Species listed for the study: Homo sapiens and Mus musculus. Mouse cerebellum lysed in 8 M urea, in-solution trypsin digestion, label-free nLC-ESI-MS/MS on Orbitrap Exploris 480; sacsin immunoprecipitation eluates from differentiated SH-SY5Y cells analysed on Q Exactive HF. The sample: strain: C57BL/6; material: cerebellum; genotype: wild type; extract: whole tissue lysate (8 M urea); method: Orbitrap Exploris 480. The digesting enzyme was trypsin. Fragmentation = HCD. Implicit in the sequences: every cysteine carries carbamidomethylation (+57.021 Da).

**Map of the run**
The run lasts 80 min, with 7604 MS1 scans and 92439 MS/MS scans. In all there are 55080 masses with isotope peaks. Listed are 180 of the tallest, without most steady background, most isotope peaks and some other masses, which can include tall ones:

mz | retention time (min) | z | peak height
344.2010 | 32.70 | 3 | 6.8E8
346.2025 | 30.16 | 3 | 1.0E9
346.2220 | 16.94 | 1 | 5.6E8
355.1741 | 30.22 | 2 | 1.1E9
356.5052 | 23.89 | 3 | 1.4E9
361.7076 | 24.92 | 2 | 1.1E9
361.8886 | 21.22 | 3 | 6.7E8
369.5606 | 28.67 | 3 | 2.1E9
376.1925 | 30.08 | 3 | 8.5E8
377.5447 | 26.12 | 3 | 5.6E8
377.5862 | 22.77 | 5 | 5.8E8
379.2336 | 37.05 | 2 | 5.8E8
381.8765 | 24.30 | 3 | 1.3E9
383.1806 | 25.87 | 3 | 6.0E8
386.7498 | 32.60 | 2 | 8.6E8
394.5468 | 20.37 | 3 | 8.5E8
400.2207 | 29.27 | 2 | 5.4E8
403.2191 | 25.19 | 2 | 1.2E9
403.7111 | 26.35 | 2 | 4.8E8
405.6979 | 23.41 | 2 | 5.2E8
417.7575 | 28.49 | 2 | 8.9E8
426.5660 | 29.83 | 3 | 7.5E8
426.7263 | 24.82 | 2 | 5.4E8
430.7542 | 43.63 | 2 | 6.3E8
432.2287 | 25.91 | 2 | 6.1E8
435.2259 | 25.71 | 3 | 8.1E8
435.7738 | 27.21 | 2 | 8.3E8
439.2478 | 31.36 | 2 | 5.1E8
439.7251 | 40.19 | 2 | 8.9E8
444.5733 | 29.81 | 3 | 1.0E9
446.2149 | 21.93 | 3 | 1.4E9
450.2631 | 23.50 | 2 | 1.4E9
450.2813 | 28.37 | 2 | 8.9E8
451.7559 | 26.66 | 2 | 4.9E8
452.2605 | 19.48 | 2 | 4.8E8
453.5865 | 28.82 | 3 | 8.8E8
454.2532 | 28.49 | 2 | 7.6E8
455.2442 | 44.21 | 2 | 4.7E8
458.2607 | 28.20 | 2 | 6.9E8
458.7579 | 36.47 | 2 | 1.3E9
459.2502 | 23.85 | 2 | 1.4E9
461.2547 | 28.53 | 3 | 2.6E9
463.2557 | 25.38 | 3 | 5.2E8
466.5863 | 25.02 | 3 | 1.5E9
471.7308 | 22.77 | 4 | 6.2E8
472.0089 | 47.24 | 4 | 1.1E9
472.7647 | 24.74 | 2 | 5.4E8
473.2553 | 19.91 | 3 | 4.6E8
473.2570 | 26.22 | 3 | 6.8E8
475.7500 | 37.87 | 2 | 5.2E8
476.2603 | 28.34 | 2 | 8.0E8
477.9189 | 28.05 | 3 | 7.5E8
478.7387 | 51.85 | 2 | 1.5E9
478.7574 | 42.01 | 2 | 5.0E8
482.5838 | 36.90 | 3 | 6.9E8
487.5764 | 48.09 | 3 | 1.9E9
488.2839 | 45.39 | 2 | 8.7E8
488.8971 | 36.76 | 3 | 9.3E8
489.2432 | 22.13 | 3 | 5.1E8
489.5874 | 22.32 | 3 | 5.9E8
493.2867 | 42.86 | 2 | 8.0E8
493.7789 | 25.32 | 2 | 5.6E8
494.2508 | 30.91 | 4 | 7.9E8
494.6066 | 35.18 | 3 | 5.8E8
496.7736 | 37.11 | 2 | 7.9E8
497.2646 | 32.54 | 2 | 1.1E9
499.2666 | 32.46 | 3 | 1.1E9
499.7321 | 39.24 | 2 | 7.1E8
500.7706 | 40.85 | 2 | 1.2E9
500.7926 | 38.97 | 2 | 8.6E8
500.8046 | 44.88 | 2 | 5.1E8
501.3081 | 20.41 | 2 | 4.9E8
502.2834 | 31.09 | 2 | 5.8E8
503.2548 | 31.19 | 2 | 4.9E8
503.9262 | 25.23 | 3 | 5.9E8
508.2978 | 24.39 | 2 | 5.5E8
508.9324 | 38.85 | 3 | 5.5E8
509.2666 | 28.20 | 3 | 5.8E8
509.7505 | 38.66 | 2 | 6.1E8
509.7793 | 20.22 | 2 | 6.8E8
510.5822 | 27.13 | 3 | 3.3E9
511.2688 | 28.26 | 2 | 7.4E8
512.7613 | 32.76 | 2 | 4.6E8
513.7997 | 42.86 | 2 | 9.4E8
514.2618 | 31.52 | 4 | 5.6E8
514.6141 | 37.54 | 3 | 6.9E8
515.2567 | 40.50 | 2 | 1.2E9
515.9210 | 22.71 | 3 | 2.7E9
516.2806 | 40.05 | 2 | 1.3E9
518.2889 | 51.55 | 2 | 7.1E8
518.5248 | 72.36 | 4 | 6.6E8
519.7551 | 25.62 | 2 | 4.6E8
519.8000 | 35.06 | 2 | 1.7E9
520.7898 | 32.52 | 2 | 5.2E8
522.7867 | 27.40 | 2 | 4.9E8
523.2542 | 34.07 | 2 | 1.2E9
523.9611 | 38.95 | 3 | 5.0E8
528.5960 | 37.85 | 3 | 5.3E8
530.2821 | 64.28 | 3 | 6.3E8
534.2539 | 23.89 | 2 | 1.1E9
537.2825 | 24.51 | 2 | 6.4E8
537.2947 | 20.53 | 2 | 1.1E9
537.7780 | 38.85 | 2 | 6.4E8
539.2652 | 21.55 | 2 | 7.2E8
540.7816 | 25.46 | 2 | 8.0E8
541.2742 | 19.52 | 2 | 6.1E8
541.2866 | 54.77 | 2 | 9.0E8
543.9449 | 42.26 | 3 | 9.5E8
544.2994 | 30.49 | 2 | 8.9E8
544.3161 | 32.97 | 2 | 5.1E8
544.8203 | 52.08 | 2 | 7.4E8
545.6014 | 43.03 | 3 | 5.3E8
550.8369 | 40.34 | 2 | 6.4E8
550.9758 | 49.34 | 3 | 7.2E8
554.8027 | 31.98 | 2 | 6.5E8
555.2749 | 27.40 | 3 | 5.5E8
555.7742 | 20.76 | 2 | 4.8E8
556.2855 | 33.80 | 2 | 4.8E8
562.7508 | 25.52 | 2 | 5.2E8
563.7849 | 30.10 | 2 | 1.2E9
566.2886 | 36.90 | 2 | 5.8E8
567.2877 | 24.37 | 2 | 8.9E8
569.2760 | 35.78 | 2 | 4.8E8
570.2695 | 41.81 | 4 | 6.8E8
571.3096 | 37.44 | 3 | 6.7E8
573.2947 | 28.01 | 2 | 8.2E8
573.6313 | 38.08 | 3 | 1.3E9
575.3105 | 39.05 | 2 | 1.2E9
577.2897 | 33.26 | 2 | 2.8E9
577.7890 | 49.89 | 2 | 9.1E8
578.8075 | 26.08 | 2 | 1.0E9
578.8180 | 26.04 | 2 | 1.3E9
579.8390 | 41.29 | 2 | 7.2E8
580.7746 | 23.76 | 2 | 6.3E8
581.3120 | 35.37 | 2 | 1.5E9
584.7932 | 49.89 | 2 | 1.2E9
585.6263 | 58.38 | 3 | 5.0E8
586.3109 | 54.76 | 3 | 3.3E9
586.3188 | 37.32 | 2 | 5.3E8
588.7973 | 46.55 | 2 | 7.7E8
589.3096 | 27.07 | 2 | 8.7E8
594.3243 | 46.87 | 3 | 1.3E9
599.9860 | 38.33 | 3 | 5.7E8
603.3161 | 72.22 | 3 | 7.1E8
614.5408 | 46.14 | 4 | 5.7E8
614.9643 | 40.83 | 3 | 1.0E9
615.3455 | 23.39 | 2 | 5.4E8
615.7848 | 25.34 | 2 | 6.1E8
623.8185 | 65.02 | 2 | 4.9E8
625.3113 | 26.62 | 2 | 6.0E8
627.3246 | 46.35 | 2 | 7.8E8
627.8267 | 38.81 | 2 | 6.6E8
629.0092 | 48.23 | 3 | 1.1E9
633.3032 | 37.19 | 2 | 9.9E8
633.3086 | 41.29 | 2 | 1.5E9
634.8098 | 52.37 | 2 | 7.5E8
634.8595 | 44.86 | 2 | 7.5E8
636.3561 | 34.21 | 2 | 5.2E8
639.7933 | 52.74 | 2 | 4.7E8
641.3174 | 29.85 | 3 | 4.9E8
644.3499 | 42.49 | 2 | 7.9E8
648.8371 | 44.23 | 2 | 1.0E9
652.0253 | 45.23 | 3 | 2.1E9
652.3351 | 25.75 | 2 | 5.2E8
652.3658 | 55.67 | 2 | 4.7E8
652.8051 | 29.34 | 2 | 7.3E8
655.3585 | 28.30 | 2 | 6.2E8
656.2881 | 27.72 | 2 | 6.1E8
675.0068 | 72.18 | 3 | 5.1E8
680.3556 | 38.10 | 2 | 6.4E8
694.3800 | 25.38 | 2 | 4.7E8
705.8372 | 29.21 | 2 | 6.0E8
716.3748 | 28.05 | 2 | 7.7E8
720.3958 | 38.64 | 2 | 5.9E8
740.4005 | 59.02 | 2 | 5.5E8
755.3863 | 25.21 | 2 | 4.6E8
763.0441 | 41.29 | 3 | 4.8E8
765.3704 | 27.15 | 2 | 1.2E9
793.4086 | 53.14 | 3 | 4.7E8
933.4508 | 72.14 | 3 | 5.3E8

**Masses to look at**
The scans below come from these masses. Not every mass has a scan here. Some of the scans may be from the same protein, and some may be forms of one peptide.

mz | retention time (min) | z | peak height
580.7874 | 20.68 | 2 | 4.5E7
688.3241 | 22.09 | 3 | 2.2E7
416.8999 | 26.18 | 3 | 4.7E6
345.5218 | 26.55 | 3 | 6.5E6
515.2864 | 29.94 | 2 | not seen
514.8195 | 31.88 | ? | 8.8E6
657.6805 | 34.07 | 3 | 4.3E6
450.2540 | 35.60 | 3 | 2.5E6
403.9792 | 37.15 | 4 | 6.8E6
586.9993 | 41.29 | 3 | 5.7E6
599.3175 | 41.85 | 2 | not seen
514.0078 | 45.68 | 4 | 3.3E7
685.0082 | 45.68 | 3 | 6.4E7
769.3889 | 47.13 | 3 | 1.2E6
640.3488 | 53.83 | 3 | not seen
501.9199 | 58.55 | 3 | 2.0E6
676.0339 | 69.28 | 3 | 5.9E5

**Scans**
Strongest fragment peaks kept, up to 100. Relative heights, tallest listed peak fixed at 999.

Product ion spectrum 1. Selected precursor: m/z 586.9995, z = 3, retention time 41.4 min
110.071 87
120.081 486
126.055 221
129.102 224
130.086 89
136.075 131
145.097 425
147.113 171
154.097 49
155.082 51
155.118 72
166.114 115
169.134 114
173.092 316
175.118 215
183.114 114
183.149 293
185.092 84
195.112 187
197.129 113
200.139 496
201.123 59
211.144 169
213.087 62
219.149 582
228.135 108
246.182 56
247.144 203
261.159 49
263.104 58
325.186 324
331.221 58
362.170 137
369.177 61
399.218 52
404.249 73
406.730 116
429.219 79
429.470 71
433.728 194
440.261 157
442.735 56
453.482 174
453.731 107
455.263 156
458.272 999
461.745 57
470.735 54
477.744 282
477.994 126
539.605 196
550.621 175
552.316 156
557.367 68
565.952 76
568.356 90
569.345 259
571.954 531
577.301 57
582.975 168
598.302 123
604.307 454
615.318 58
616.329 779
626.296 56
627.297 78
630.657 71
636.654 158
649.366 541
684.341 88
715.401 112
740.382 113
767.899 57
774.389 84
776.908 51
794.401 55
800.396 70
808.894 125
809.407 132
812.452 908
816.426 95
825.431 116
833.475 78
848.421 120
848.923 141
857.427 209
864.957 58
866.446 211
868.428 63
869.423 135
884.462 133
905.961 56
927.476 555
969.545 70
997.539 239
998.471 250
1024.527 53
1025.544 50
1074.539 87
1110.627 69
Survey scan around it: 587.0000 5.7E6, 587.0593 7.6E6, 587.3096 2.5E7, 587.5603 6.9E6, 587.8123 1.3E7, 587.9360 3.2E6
Assignments: {"y7": 649.37, "y7^2": 325.19, "b11": 997.54, "y1-H2O": 129.10, "b10-H2O": 866.45, "b10-H2O^2": 433.73, "y1": 147.11, "y6": 552.32, "y5": 455.26, "b10": 884.46, "y5^2": 228.14, "y1-NH3": 130.09, "b8": 684.34, "a11": 969.55, "b12": 1110.63, "b10^2": 442.74, "b9^2": 399.22, "y3": 261.16, "b3-H2O^2": 154.10}
Assignment: PRASGTGGLSLLPPPPGGK, very strong

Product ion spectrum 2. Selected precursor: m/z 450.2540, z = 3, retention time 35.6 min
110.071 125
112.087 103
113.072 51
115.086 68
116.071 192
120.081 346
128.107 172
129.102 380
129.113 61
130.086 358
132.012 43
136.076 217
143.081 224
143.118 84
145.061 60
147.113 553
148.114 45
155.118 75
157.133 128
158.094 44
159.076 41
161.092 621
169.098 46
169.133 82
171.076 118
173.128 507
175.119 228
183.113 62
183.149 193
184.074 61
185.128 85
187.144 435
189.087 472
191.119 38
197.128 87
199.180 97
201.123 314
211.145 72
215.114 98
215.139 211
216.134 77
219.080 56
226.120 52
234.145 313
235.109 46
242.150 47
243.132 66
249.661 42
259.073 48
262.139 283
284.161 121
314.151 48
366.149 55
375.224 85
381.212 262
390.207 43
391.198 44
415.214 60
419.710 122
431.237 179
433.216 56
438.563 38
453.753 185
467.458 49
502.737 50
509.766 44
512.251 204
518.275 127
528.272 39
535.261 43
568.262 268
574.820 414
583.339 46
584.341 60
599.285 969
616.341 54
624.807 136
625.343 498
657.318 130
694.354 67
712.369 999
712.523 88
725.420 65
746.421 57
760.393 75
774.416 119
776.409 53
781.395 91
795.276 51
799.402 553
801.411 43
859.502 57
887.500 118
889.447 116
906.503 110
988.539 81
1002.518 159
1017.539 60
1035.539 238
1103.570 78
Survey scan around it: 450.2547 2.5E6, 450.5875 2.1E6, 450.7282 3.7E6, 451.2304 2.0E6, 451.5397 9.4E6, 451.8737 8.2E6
Assignments: {"y1": 147.11, "a2": 173.13, "y10^2": 625.34, "y9^2": 574.82, "y1-H2O": 129.10, "y1-NH3": 130.09, "b2": 201.12, "y2": 262.14, "y8": 1035.54, "imm(Y)": 136.08, "y7^2": 453.75, "y8^2": 518.28, "y7": 906.50, "imm(R-NH3)": 112.09, "y3": 375.22, "b2-H2O": 183.11, "imm(R)": 129.11, "y8-H2O": 1017.54, "internal YRP[+15.9949]": 433.22, "y10-H2O^2": 616.34, "y1 13C": 148.11, "y8-NH3^2": 509.77}
Assignment: VTLEYRP[+15.9949]VIDK, moderate

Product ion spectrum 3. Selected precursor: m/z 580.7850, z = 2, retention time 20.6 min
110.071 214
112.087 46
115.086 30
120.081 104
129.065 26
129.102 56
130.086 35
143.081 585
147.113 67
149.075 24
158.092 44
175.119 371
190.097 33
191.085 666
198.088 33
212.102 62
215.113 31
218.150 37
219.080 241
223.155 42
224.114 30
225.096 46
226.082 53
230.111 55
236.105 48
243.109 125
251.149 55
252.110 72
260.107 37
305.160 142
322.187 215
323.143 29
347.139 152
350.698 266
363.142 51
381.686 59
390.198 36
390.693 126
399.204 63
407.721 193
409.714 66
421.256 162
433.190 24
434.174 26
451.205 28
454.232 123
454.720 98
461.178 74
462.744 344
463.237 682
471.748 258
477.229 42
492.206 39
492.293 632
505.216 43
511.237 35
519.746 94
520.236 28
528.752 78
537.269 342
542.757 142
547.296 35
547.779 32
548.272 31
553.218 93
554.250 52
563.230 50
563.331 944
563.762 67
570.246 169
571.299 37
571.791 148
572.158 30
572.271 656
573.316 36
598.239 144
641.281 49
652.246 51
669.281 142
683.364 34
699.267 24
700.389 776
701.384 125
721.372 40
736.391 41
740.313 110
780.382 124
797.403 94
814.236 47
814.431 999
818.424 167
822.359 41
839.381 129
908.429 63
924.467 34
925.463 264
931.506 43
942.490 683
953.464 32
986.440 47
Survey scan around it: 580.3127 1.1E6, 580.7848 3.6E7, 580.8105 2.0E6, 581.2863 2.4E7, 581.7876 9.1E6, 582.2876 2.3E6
Assignments: {"y7": 814.43, "y5": 563.33, "y6": 700.39, "y8": 942.49, "y8-NH3^2": 463.24, "a2": 191.09, "precursor-NH3^2": 572.27, "y4": 492.29, "internal AA": 143.08, "y1": 175.12, "y9^2": 537.27, "y6^2": 350.70, "y8-NH3": 925.46, "y8^2": 471.75, "b2": 219.08, "y2": 322.19, "imm(H)": 110.07, "y7^2": 407.72, "a5": 570.25, "y3": 421.26, "b3": 347.14, "b5": 598.24, "b6": 669.28, "y2-NH3": 305.16, "b8": 839.38, "internal QN": 243.11, "b7": 740.31, "imm(F)": 120.08, "y7-NH3": 797.40, "y9-NH3^2": 528.75, "b4": 461.18, "internal NH": 252.11, "y7-NH3^2": 399.20, "b6-NH3": 652.25, "a6": 641.28, "imm(R-NH3)": 112.09, "y1-NH3": 158.09, "b8-NH3": 822.36, "internal MQ": 260.11, "y6-NH3": 683.36, "internal QN-CO": 215.11, "internal NH-CO": 224.11, "internal AA-CO": 115.09, "internal QNHA": 451.21, "a4": 433.19}
Assignment: SMQNHAAVFR, very strong

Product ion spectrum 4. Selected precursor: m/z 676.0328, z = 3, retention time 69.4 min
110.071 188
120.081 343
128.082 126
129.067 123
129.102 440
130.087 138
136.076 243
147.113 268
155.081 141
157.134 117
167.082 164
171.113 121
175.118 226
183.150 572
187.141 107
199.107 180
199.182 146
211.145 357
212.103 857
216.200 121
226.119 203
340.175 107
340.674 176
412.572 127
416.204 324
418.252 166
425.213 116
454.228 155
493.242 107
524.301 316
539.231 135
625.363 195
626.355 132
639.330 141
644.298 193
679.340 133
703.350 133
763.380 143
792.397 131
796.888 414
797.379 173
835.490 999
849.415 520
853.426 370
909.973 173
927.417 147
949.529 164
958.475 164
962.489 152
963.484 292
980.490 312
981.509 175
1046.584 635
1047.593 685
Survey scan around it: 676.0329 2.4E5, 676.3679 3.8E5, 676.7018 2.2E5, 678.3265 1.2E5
Assignments: {"y7": 835.49, "y9 13C": 1047.59, "y9": 1046.58, "b9-H2O": 849.42, "y1-H2O": 129.10, "y4": 524.30, "b10": 980.49, "b10-NH3": 963.48, "y1": 147.11, "imm(Y)": 136.08, "y5": 625.36, "b2": 199.11, "y7^2": 418.25, "y8": 949.53, "b5": 454.23, "b10-H2O": 962.49, "y1-NH3": 130.09, "b7": 679.34, "a2": 171.11}
Assignment: TPAPSPQTSLPNPITYLTK, very strong

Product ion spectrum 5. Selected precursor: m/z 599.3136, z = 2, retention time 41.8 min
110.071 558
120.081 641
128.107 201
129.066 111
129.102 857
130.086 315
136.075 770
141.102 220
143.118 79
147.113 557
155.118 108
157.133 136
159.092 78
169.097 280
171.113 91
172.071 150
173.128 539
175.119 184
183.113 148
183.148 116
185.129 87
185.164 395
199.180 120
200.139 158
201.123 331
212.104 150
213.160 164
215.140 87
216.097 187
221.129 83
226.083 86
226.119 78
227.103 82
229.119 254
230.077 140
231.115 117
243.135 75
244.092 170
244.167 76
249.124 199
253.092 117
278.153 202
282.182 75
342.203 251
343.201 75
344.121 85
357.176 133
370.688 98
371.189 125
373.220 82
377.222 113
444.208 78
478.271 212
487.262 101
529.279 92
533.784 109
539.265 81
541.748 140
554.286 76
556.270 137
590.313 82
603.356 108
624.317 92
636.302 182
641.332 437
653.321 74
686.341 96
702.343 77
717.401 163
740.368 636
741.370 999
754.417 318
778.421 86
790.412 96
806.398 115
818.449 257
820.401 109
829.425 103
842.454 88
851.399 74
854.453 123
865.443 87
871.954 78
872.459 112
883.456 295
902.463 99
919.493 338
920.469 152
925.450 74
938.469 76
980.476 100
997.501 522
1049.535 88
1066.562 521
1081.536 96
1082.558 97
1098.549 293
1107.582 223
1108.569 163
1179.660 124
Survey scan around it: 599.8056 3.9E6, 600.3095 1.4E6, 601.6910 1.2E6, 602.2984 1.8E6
Assignments: {"y1-H2O": 129.10, "imm(Y)": 136.08, "y1": 147.11, "a2": 173.13, "y8": 997.50, "y5": 641.33, "b2": 201.12, "y6": 754.42, "y1-NH3": 130.09, "y7": 883.46, "y9": 1098.55, "y4": 478.27, "y2": 278.15, "b8": 920.47, "b2-H2O": 183.11, "internal NEL": 357.18, "y3": 377.22, "y8-NH3": 980.48, "b8-H2O": 902.46, "y7-H2O": 865.44, "precursor-H2O^2": 590.31, "b4": 444.21, "b6-H2O": 702.34}
Assignment: VTNELYTVMK, very strong

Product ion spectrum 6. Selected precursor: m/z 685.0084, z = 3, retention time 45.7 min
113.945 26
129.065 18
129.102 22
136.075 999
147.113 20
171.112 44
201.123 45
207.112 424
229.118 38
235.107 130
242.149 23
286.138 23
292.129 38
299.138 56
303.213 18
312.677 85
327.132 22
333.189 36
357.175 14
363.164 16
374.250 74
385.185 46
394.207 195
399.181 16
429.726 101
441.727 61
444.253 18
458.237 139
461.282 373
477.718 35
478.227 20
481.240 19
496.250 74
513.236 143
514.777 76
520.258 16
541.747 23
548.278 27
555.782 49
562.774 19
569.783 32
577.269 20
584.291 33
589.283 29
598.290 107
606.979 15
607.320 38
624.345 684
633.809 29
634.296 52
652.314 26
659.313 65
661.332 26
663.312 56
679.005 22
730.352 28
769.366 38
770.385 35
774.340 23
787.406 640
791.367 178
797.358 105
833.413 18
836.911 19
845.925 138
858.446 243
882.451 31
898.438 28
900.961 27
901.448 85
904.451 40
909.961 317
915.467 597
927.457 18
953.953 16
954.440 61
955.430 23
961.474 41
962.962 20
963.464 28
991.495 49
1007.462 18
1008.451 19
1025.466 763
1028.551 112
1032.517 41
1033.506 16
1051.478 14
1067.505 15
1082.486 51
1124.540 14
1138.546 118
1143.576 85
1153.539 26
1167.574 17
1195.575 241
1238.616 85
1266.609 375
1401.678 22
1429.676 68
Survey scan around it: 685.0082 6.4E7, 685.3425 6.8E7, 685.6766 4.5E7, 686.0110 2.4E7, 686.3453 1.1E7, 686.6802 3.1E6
Assignments: {"imm(Y)": 136.08, "b8": 1025.47, "y5": 624.35, "y6": 787.41, "y8": 915.47, "a2": 207.11, "b11": 1266.61, "y4": 461.28, "y15^2": 909.96, "y7": 858.45, "b10": 1195.58, "y6^2": 394.21, "b8^2": 513.24, "y8^2": 458.24, "y14^2": 845.93, "b2": 235.11, "b9": 1138.55, "y9": 1028.55, "b10^2": 598.29, "b6": 797.36, "y7^2": 429.73, "a11": 1238.62, "y5^2": 312.68, "y10": 1143.58, "y15-NH3^2": 901.45, "y9^2": 514.78, "y3": 374.25, "b12": 1429.68, "internal YY-CO": 299.14, "b5": 634.30, "y16^2": 991.50, "internal LD-CO": 201.12, "internal LG": 171.11, "a6": 769.37, "internal YQ": 292.13, "y5-NH3": 607.32, "internal LD": 229.12, "y6-NH3": 770.39, "b9^2": 569.78, "b10-H2O^2": 589.28, "b11^2": 633.81, "y8-NH3": 898.44, "internal DRYL": 548.28, "y15-H2O^2": 900.96, "y16^3": 661.33, "internal DLG": 286.14, "internal LGA": 242.15, "internal YY": 327.13, "y1-H2O": 129.10, "precursor-H2O^3": 679.01, "a12": 1401.68, "y1": 147.11, "b8-NH3": 1008.45, "y2": 303.21, "b8-H2O": 1007.46, "y4-NH3": 444.25, "internal GA": 129.07, "a10": 1167.57, "b3": 363.16, "b16^2": 953.95, "b6^2": 399.18, "y15^3": 606.98, "internal DLGA": 357.18}
Assignment: AYQDRYLDLGAYYSARK, very strong

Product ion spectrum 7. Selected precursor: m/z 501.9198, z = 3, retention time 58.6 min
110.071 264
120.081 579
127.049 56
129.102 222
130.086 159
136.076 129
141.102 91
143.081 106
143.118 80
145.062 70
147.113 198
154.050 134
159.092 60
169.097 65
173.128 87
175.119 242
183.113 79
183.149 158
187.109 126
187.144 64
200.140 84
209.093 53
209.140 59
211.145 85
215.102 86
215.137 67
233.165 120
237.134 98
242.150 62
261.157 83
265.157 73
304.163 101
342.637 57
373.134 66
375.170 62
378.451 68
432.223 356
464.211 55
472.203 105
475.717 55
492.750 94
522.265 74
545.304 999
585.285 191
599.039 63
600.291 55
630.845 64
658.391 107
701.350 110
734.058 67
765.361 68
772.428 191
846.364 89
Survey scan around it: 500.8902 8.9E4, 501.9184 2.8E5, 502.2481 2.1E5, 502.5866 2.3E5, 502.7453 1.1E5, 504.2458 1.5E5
Assignments: {"y4": 545.30, "y3": 432.22, "y1": 175.12, "b5": 585.29, "y6": 772.43, "a2": 187.11, "y5": 658.39, "b4": 472.20, "y2": 304.16, "b7": 846.36, "b2": 215.10, "internal DQE": 373.13, "internal IM[+15.9949]N": 375.17}
Assignment: VDQEIM[+15.9949]NIIQER, very strong

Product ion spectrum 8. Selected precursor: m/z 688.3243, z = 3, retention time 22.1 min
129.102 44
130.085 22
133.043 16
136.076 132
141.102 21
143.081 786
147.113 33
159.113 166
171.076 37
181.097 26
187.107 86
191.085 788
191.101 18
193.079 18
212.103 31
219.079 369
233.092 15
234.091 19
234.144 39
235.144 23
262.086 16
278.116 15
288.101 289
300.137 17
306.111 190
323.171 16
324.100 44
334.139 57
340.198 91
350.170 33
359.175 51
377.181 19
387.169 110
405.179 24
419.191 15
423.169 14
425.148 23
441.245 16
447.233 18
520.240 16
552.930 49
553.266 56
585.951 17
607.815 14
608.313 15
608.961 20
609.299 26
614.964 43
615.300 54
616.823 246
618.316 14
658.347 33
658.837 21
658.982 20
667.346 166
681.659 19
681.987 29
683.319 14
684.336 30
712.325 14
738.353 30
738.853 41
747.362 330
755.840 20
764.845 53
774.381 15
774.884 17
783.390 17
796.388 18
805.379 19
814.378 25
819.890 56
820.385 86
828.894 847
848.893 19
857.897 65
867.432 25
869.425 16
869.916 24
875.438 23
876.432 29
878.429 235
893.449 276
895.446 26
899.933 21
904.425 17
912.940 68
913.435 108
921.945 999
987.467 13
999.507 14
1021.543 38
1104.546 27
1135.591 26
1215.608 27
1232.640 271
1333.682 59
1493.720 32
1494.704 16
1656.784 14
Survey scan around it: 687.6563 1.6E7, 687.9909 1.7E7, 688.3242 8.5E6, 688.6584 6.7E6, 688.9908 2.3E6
Assignments: -
Assignment: no reliable match
Part of the spectrum fits: SMSVYCTPNKPSRTSMSK (3+, m/z 687.66): y1 147.11, b2 219.08, y2 234.14, b3 306.11, b4 405.18, y5 553.27, y8 893.45, y9 1021.54, y10 1135.59, y11 1232.64, y12 1333.68, y13 1493.72, y14 1656.78

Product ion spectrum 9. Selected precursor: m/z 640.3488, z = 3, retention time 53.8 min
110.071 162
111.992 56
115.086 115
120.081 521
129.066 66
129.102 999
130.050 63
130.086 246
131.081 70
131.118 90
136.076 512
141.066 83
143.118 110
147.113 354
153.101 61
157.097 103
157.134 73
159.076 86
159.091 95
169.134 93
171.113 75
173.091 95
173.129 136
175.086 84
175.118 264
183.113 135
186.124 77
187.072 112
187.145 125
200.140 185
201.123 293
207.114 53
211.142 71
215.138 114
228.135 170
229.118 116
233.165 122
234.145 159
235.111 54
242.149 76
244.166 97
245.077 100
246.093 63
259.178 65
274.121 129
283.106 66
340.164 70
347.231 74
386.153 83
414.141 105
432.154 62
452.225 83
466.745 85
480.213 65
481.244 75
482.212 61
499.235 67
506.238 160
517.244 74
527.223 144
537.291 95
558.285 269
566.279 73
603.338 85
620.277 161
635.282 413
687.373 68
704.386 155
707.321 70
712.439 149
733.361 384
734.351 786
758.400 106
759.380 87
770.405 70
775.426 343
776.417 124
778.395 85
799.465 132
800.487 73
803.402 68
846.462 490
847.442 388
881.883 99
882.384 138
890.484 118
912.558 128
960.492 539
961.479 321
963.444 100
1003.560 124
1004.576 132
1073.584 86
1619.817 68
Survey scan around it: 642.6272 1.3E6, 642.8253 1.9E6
Assignments: {"y1-H2O": 129.10, "b8": 960.49, "imm(Y)": 136.08, "b7": 846.46, "b6": 733.36, "y1": 147.11, "y8": 775.43, "y4-NH3^2": 201.12, "y1-NH3": 130.09, "b5": 620.28, "y2": 234.15, "y7": 704.39, "y8-NH3": 758.40, "b9^2": 537.29, "b9": 1073.58, "b15-NH3^2": 778.40, "y6": 603.34, "y3": 347.23, "y7-NH3": 687.37}
Assignment: ARNDYLLNLAATNAAISK, very strong
Apparently also in the isolation window: EGMNIVEAMER (2+, m/z 639.80): y1 175.12, b2 187.07, b4 432.15, y4 506.24, y5 635.28, y6 734.35, y8 961.48

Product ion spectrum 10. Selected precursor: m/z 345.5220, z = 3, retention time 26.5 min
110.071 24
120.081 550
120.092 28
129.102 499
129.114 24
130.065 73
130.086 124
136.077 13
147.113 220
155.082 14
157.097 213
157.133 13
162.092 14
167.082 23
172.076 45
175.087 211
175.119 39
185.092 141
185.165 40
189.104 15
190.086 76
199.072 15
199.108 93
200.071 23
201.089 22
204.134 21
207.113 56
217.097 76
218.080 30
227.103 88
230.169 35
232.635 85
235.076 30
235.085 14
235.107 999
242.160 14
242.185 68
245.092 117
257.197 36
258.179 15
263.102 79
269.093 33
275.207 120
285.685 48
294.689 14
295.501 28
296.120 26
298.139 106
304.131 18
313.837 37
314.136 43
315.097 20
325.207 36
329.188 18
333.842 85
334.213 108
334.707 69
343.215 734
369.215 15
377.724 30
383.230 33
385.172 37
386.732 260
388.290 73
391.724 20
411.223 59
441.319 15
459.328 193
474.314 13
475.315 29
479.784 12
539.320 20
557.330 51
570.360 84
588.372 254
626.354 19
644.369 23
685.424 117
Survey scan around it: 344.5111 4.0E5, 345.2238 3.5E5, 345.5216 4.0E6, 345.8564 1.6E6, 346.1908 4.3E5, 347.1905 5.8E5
Assignments: {"a2": 235.11, "y6^2": 343.22, "imm(F)": 120.08, "y1-H2O": 129.10, "y7^2": 386.73, "y5": 588.37, "y1": 147.11, "internal SP-CO": 157.10, "y4": 459.33, "internal SP": 185.09, "y1-NH3": 130.09, "y2": 275.21, "y6": 685.42, "b2-H2O": 245.09, "y6-H2O^2": 334.21, "internal PEA": 298.14, "internal PE-CO": 199.11, "internal PE": 227.10, "y5-H2O": 570.36, "b2": 263.10, "y3": 388.29, "internal LK": 242.19, "internal PEAL": 411.22, "y5-H2O^2": 285.69, "internal SPE": 314.14, "internal SPEA": 385.17, "y2-H2O": 257.20, "y4^2": 230.17, "y7-H2O^2": 377.72, "internal SP-H2O": 167.08, "internal EA": 201.09, "internal PEALK": 539.32, "y4-H2O": 441.32, "y2-NH3": 258.18, "y5^2": 294.69}
Assignment: DFSPEALKK, very strong

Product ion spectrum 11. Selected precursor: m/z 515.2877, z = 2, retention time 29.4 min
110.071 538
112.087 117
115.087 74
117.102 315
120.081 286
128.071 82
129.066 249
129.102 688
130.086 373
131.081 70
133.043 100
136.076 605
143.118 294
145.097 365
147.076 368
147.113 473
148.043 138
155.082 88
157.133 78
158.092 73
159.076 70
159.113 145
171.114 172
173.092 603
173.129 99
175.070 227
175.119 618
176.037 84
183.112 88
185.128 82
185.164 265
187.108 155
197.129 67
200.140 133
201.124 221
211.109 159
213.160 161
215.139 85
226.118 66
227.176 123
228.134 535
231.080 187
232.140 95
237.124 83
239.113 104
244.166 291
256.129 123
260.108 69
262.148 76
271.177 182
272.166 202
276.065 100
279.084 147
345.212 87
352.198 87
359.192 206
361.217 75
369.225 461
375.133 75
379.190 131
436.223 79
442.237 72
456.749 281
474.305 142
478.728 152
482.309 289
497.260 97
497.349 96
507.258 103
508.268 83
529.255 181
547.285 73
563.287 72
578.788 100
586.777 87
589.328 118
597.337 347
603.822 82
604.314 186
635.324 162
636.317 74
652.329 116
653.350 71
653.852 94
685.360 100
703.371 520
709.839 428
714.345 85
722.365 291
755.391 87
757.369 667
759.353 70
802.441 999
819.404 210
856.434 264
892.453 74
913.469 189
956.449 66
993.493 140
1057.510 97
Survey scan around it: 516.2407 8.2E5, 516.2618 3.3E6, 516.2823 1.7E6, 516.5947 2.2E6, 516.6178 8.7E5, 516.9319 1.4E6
Assignments: {"y7": 802.44, "y1": 175.12, "b2": 228.13, "y6": 703.37, "y8-H2O^2": 456.75, "y8-NH3": 913.47, "b2-NH3": 211.11, "y4": 474.31, "a2": 200.14, "y5": 589.33, "imm(R-NH3)": 112.09, "b6-NH3": 652.33, "y6-H2O": 685.36, "y2": 262.15, "y3": 361.22, "y1-NH3": 158.09}
Assignment: VQVNDIVSR, very strong

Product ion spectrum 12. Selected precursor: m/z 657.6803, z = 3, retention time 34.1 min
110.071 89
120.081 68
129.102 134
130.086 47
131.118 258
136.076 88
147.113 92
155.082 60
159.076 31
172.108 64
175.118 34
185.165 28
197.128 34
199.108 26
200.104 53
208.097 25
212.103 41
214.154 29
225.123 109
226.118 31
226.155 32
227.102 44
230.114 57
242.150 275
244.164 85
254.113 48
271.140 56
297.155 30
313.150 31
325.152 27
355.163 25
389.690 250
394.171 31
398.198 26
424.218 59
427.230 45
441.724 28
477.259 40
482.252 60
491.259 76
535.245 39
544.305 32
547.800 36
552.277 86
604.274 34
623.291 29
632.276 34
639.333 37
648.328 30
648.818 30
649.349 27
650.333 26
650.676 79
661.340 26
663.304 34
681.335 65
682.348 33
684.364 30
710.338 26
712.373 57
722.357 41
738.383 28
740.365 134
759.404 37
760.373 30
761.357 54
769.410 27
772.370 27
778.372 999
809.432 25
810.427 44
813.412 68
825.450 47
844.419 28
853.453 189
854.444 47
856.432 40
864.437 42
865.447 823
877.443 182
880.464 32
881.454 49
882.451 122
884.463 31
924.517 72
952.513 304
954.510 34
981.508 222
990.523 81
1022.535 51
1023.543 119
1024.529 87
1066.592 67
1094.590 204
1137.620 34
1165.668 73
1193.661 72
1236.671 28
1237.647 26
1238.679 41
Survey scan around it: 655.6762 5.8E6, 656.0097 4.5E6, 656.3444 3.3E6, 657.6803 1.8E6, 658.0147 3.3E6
Assignments: {"y7": 778.37, "y17^2": 865.45, "b2": 242.15, "y7^2": 389.69, "b10": 981.51, "b11": 1094.59, "y8": 877.44, "y1-H2O": 129.10, "b2-NH3": 225.12, "y1": 147.11, "imm(Y)": 136.08, "y5": 552.28, "y9": 990.52, "b10^2": 491.26, "a12": 1165.67, "b12": 1193.66, "a11": 1066.59, "b10-H2O^2": 482.25, "y4": 424.22, "y1-NH3": 130.09, "internal PE": 227.10, "b9-H2O": 864.44, "y5-NH3": 535.25, "y15^2": 759.40, "b11^2": 547.80, "y6-H2O": 663.30, "internal VP": 197.13, "internal QP": 226.12, "b5-NH3^2": 297.16, "a2": 214.15, "b7": 738.38, "b9^2": 441.72, "internal PE-CO": 199.11, "internal PEQ": 355.16}
Assignment: LQPDRGAGSVLVPEQGGYK, very strong

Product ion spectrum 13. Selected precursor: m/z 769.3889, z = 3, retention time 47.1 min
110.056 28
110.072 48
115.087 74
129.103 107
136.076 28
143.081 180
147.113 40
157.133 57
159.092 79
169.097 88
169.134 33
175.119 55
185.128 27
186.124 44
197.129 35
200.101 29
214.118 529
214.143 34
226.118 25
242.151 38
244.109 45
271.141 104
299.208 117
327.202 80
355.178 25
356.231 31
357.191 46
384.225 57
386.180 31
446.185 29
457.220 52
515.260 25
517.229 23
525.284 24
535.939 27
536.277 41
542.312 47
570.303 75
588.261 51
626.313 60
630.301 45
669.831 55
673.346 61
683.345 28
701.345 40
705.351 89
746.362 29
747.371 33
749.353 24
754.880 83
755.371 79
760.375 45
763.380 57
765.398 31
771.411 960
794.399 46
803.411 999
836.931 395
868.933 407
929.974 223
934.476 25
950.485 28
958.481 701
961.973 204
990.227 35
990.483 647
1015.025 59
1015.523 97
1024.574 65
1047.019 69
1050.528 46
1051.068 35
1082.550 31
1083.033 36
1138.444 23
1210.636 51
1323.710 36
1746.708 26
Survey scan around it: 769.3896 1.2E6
Assignments: {"y15^2": 803.41, "y15-CH4SO^2": 771.41, "y18-CH4SO^2": 958.48, "y18^2": 990.48, "b3": 214.12, "y16^2": 868.93, "y16-CH4SO^2": 836.93, "y17-CH4SO^2": 929.97, "y17^2": 961.97, "b2": 143.08, "a4": 299.21, "y19-CH4SO^2 13C": 1015.52, "y13^2": 705.35, "internal PA": 169.10, "y14^2": 754.88, "b4": 327.20, "imm(W)": 159.09, "b6": 570.30, "a2": 115.09, "y19^2": 1047.02, "a7": 673.35, "y11^2": 626.31, "y19-CH4SO^2": 1015.03, "precursor-H2O^3": 763.38, "b5": 384.23, "internal AI-CO": 157.13, "y12^2": 669.83, "y1": 175.12, "a6": 542.31, "internal IGW": 357.19, "y15-H2O^2": 794.40, "internal GW": 244.11, "a3": 186.12, "b7": 701.35, "internal AIG": 242.15, "internal PV": 197.13, "internal PV-CO": 169.13, "a5": 356.23, "y20^2": 1082.55, "y6-NH3": 765.40, "y14-NH3^2": 746.36, "b10-H2O": 950.49, "internal AI": 185.13}
Assignment: AAAIGWMPVASGPM[+15.9949]PAPPRQER, very strong

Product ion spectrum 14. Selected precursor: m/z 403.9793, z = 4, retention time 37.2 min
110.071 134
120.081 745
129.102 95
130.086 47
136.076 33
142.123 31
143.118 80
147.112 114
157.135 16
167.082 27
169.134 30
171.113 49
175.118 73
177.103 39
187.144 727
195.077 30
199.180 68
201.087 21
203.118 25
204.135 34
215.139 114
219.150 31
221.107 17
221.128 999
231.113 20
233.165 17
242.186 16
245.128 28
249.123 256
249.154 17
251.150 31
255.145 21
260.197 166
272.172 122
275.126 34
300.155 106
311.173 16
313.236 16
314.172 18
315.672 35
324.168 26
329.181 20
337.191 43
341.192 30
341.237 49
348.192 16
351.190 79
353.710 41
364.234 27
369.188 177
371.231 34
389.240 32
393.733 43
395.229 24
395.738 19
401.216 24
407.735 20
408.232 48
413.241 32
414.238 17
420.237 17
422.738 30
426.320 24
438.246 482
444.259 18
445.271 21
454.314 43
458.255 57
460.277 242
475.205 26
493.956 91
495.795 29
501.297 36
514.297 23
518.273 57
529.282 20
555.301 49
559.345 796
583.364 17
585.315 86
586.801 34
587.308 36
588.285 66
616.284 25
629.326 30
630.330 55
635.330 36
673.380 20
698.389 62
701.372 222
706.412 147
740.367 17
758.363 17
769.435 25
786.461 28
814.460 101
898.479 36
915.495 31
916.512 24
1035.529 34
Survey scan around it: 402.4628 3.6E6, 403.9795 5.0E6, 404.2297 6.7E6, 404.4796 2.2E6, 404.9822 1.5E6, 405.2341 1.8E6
Assignments: {"imm(F)": 120.08, "a2": 187.14, "y4": 438.25, "imm(H)": 110.07, "y2": 272.17, "b2": 215.14, "y5": 585.32, "y1": 175.12, "b8^2": 458.26, "y9^2": 518.27, "y10^2 13C": 587.31, "y8": 898.48, "y9": 1035.53, "y10^2": 586.80, "b8": 915.50, "b7^2": 422.74, "y3": 341.19, "internal IIH": 364.23, "internal HHEA": 475.21, "y3-NH3": 324.17, "y7": 769.44, "y2-NH3": 255.15, "internal EAI": 314.17, "y4-H2O": 420.24}
Assignment: TIIIHHEAIFPS[-18.0106]PR, strong

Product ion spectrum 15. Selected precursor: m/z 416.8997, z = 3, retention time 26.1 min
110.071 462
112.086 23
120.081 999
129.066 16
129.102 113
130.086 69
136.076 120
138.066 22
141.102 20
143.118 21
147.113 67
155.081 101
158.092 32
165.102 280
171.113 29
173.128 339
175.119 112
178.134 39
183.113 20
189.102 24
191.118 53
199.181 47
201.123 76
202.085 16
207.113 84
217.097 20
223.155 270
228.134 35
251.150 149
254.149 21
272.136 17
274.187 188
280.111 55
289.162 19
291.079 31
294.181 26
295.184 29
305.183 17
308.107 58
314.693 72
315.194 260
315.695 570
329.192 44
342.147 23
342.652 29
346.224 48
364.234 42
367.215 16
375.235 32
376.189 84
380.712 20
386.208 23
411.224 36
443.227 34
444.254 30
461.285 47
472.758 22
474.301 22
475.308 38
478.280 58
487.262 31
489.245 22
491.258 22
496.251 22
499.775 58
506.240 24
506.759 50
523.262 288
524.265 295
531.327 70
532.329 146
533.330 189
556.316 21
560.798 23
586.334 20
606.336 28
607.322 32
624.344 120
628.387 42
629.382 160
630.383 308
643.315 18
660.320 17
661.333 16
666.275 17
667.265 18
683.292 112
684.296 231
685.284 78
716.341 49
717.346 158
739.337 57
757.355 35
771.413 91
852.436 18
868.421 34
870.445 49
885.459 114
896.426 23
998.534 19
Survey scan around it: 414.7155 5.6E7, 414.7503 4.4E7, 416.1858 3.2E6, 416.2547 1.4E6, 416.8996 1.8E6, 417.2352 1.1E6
Assignments: {"imm(F)": 120.08, "imm(H)": 110.07, "a2": 223.16, "b2": 251.15, "y5": 624.34, "imm(Y)": 136.08, "y7": 885.46, "y1-H2O": 129.10, "y6": 771.41, "y1-NH3": 130.09, "y1": 147.11, "y8^2": 499.78, "b4": 478.28, "b3-H2O": 346.22, "y4": 461.29, "b3": 364.23, "precursor-NH3^3": 411.22, "y7-NH3": 868.42, "y7^2": 443.23, "y5-NH3": 607.32, "y4-NH3": 444.25, "y5-H2O": 606.34, "imm(R-NH3)": 112.09, "y6^2": 386.21, "b7^2": 472.76, "y8-NH3^2": 491.26, "y9^2": 556.32, "y8": 998.53, "y3": 305.18}
Assignment: HILNFYRTGK, very strong

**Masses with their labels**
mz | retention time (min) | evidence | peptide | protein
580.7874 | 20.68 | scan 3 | SMQNHAAVFR | Sdha
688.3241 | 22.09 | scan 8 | unknown | -
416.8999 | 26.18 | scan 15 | HILNFYRTGK | Kcnd2
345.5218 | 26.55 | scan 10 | DFSPEALKK | Eif3h
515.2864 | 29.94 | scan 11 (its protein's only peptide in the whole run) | VQVNDIVSR | Fam171b (rests on one peptide)
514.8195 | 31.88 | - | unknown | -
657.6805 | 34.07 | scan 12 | LQPDRGAGSVLVPEQGGYK | Traf3
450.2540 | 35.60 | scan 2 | VTLEYRP[+15.9949]VIDK (uncertain) | Sdha, if the peptide is right
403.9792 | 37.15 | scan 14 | TIIIHHEAIFPS[-18.0106]PR | Srgap3
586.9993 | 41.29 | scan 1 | PRASGTGGLSLLPPPPGGK | Necap1
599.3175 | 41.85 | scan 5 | VTNELYTVMK | Srgap3
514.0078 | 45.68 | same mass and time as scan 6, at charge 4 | AYQDRYLDLGAYYSARK | Ndufb10
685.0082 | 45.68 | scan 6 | AYQDRYLDLGAYYSARK | Ndufb10
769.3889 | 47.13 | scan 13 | AAAIGWMPVASGPM[+15.9949]PAPPRQER | Kcnd2
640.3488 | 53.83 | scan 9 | ARNDYLLNLAATNAAISK | Srgap3
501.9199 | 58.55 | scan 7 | VDQEIM[+15.9949]NIIQER | Ndufb10
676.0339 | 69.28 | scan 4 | TPAPSPQTSLPNPITYLTK | Ndufb10

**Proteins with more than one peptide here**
- Scans 4, 6 and 7: 3 peptides of NADH dehydrogenase [ubiquinone] 1 beta subcomplex subunit 10 (Ndufb10, Q9DCS9). These scans cover residues 17-35, 98-109 and 138-154 of its 176 residues.
- Scans 5, 9 and 14: 3 peptides of SLIT-ROBO Rho GTPase-activating protein 3 (Srgap3, Q812A2). These scans cover residues 156-165, 239-256 and 685-698 of its 1099 residues.
- Scans 13 and 15: 2 peptides of A-type voltage-gated potassium channel KCND2 (Kcnd2, Q9Z0V2). These scans cover residues 14-35 and 94-103 of its 630 residues.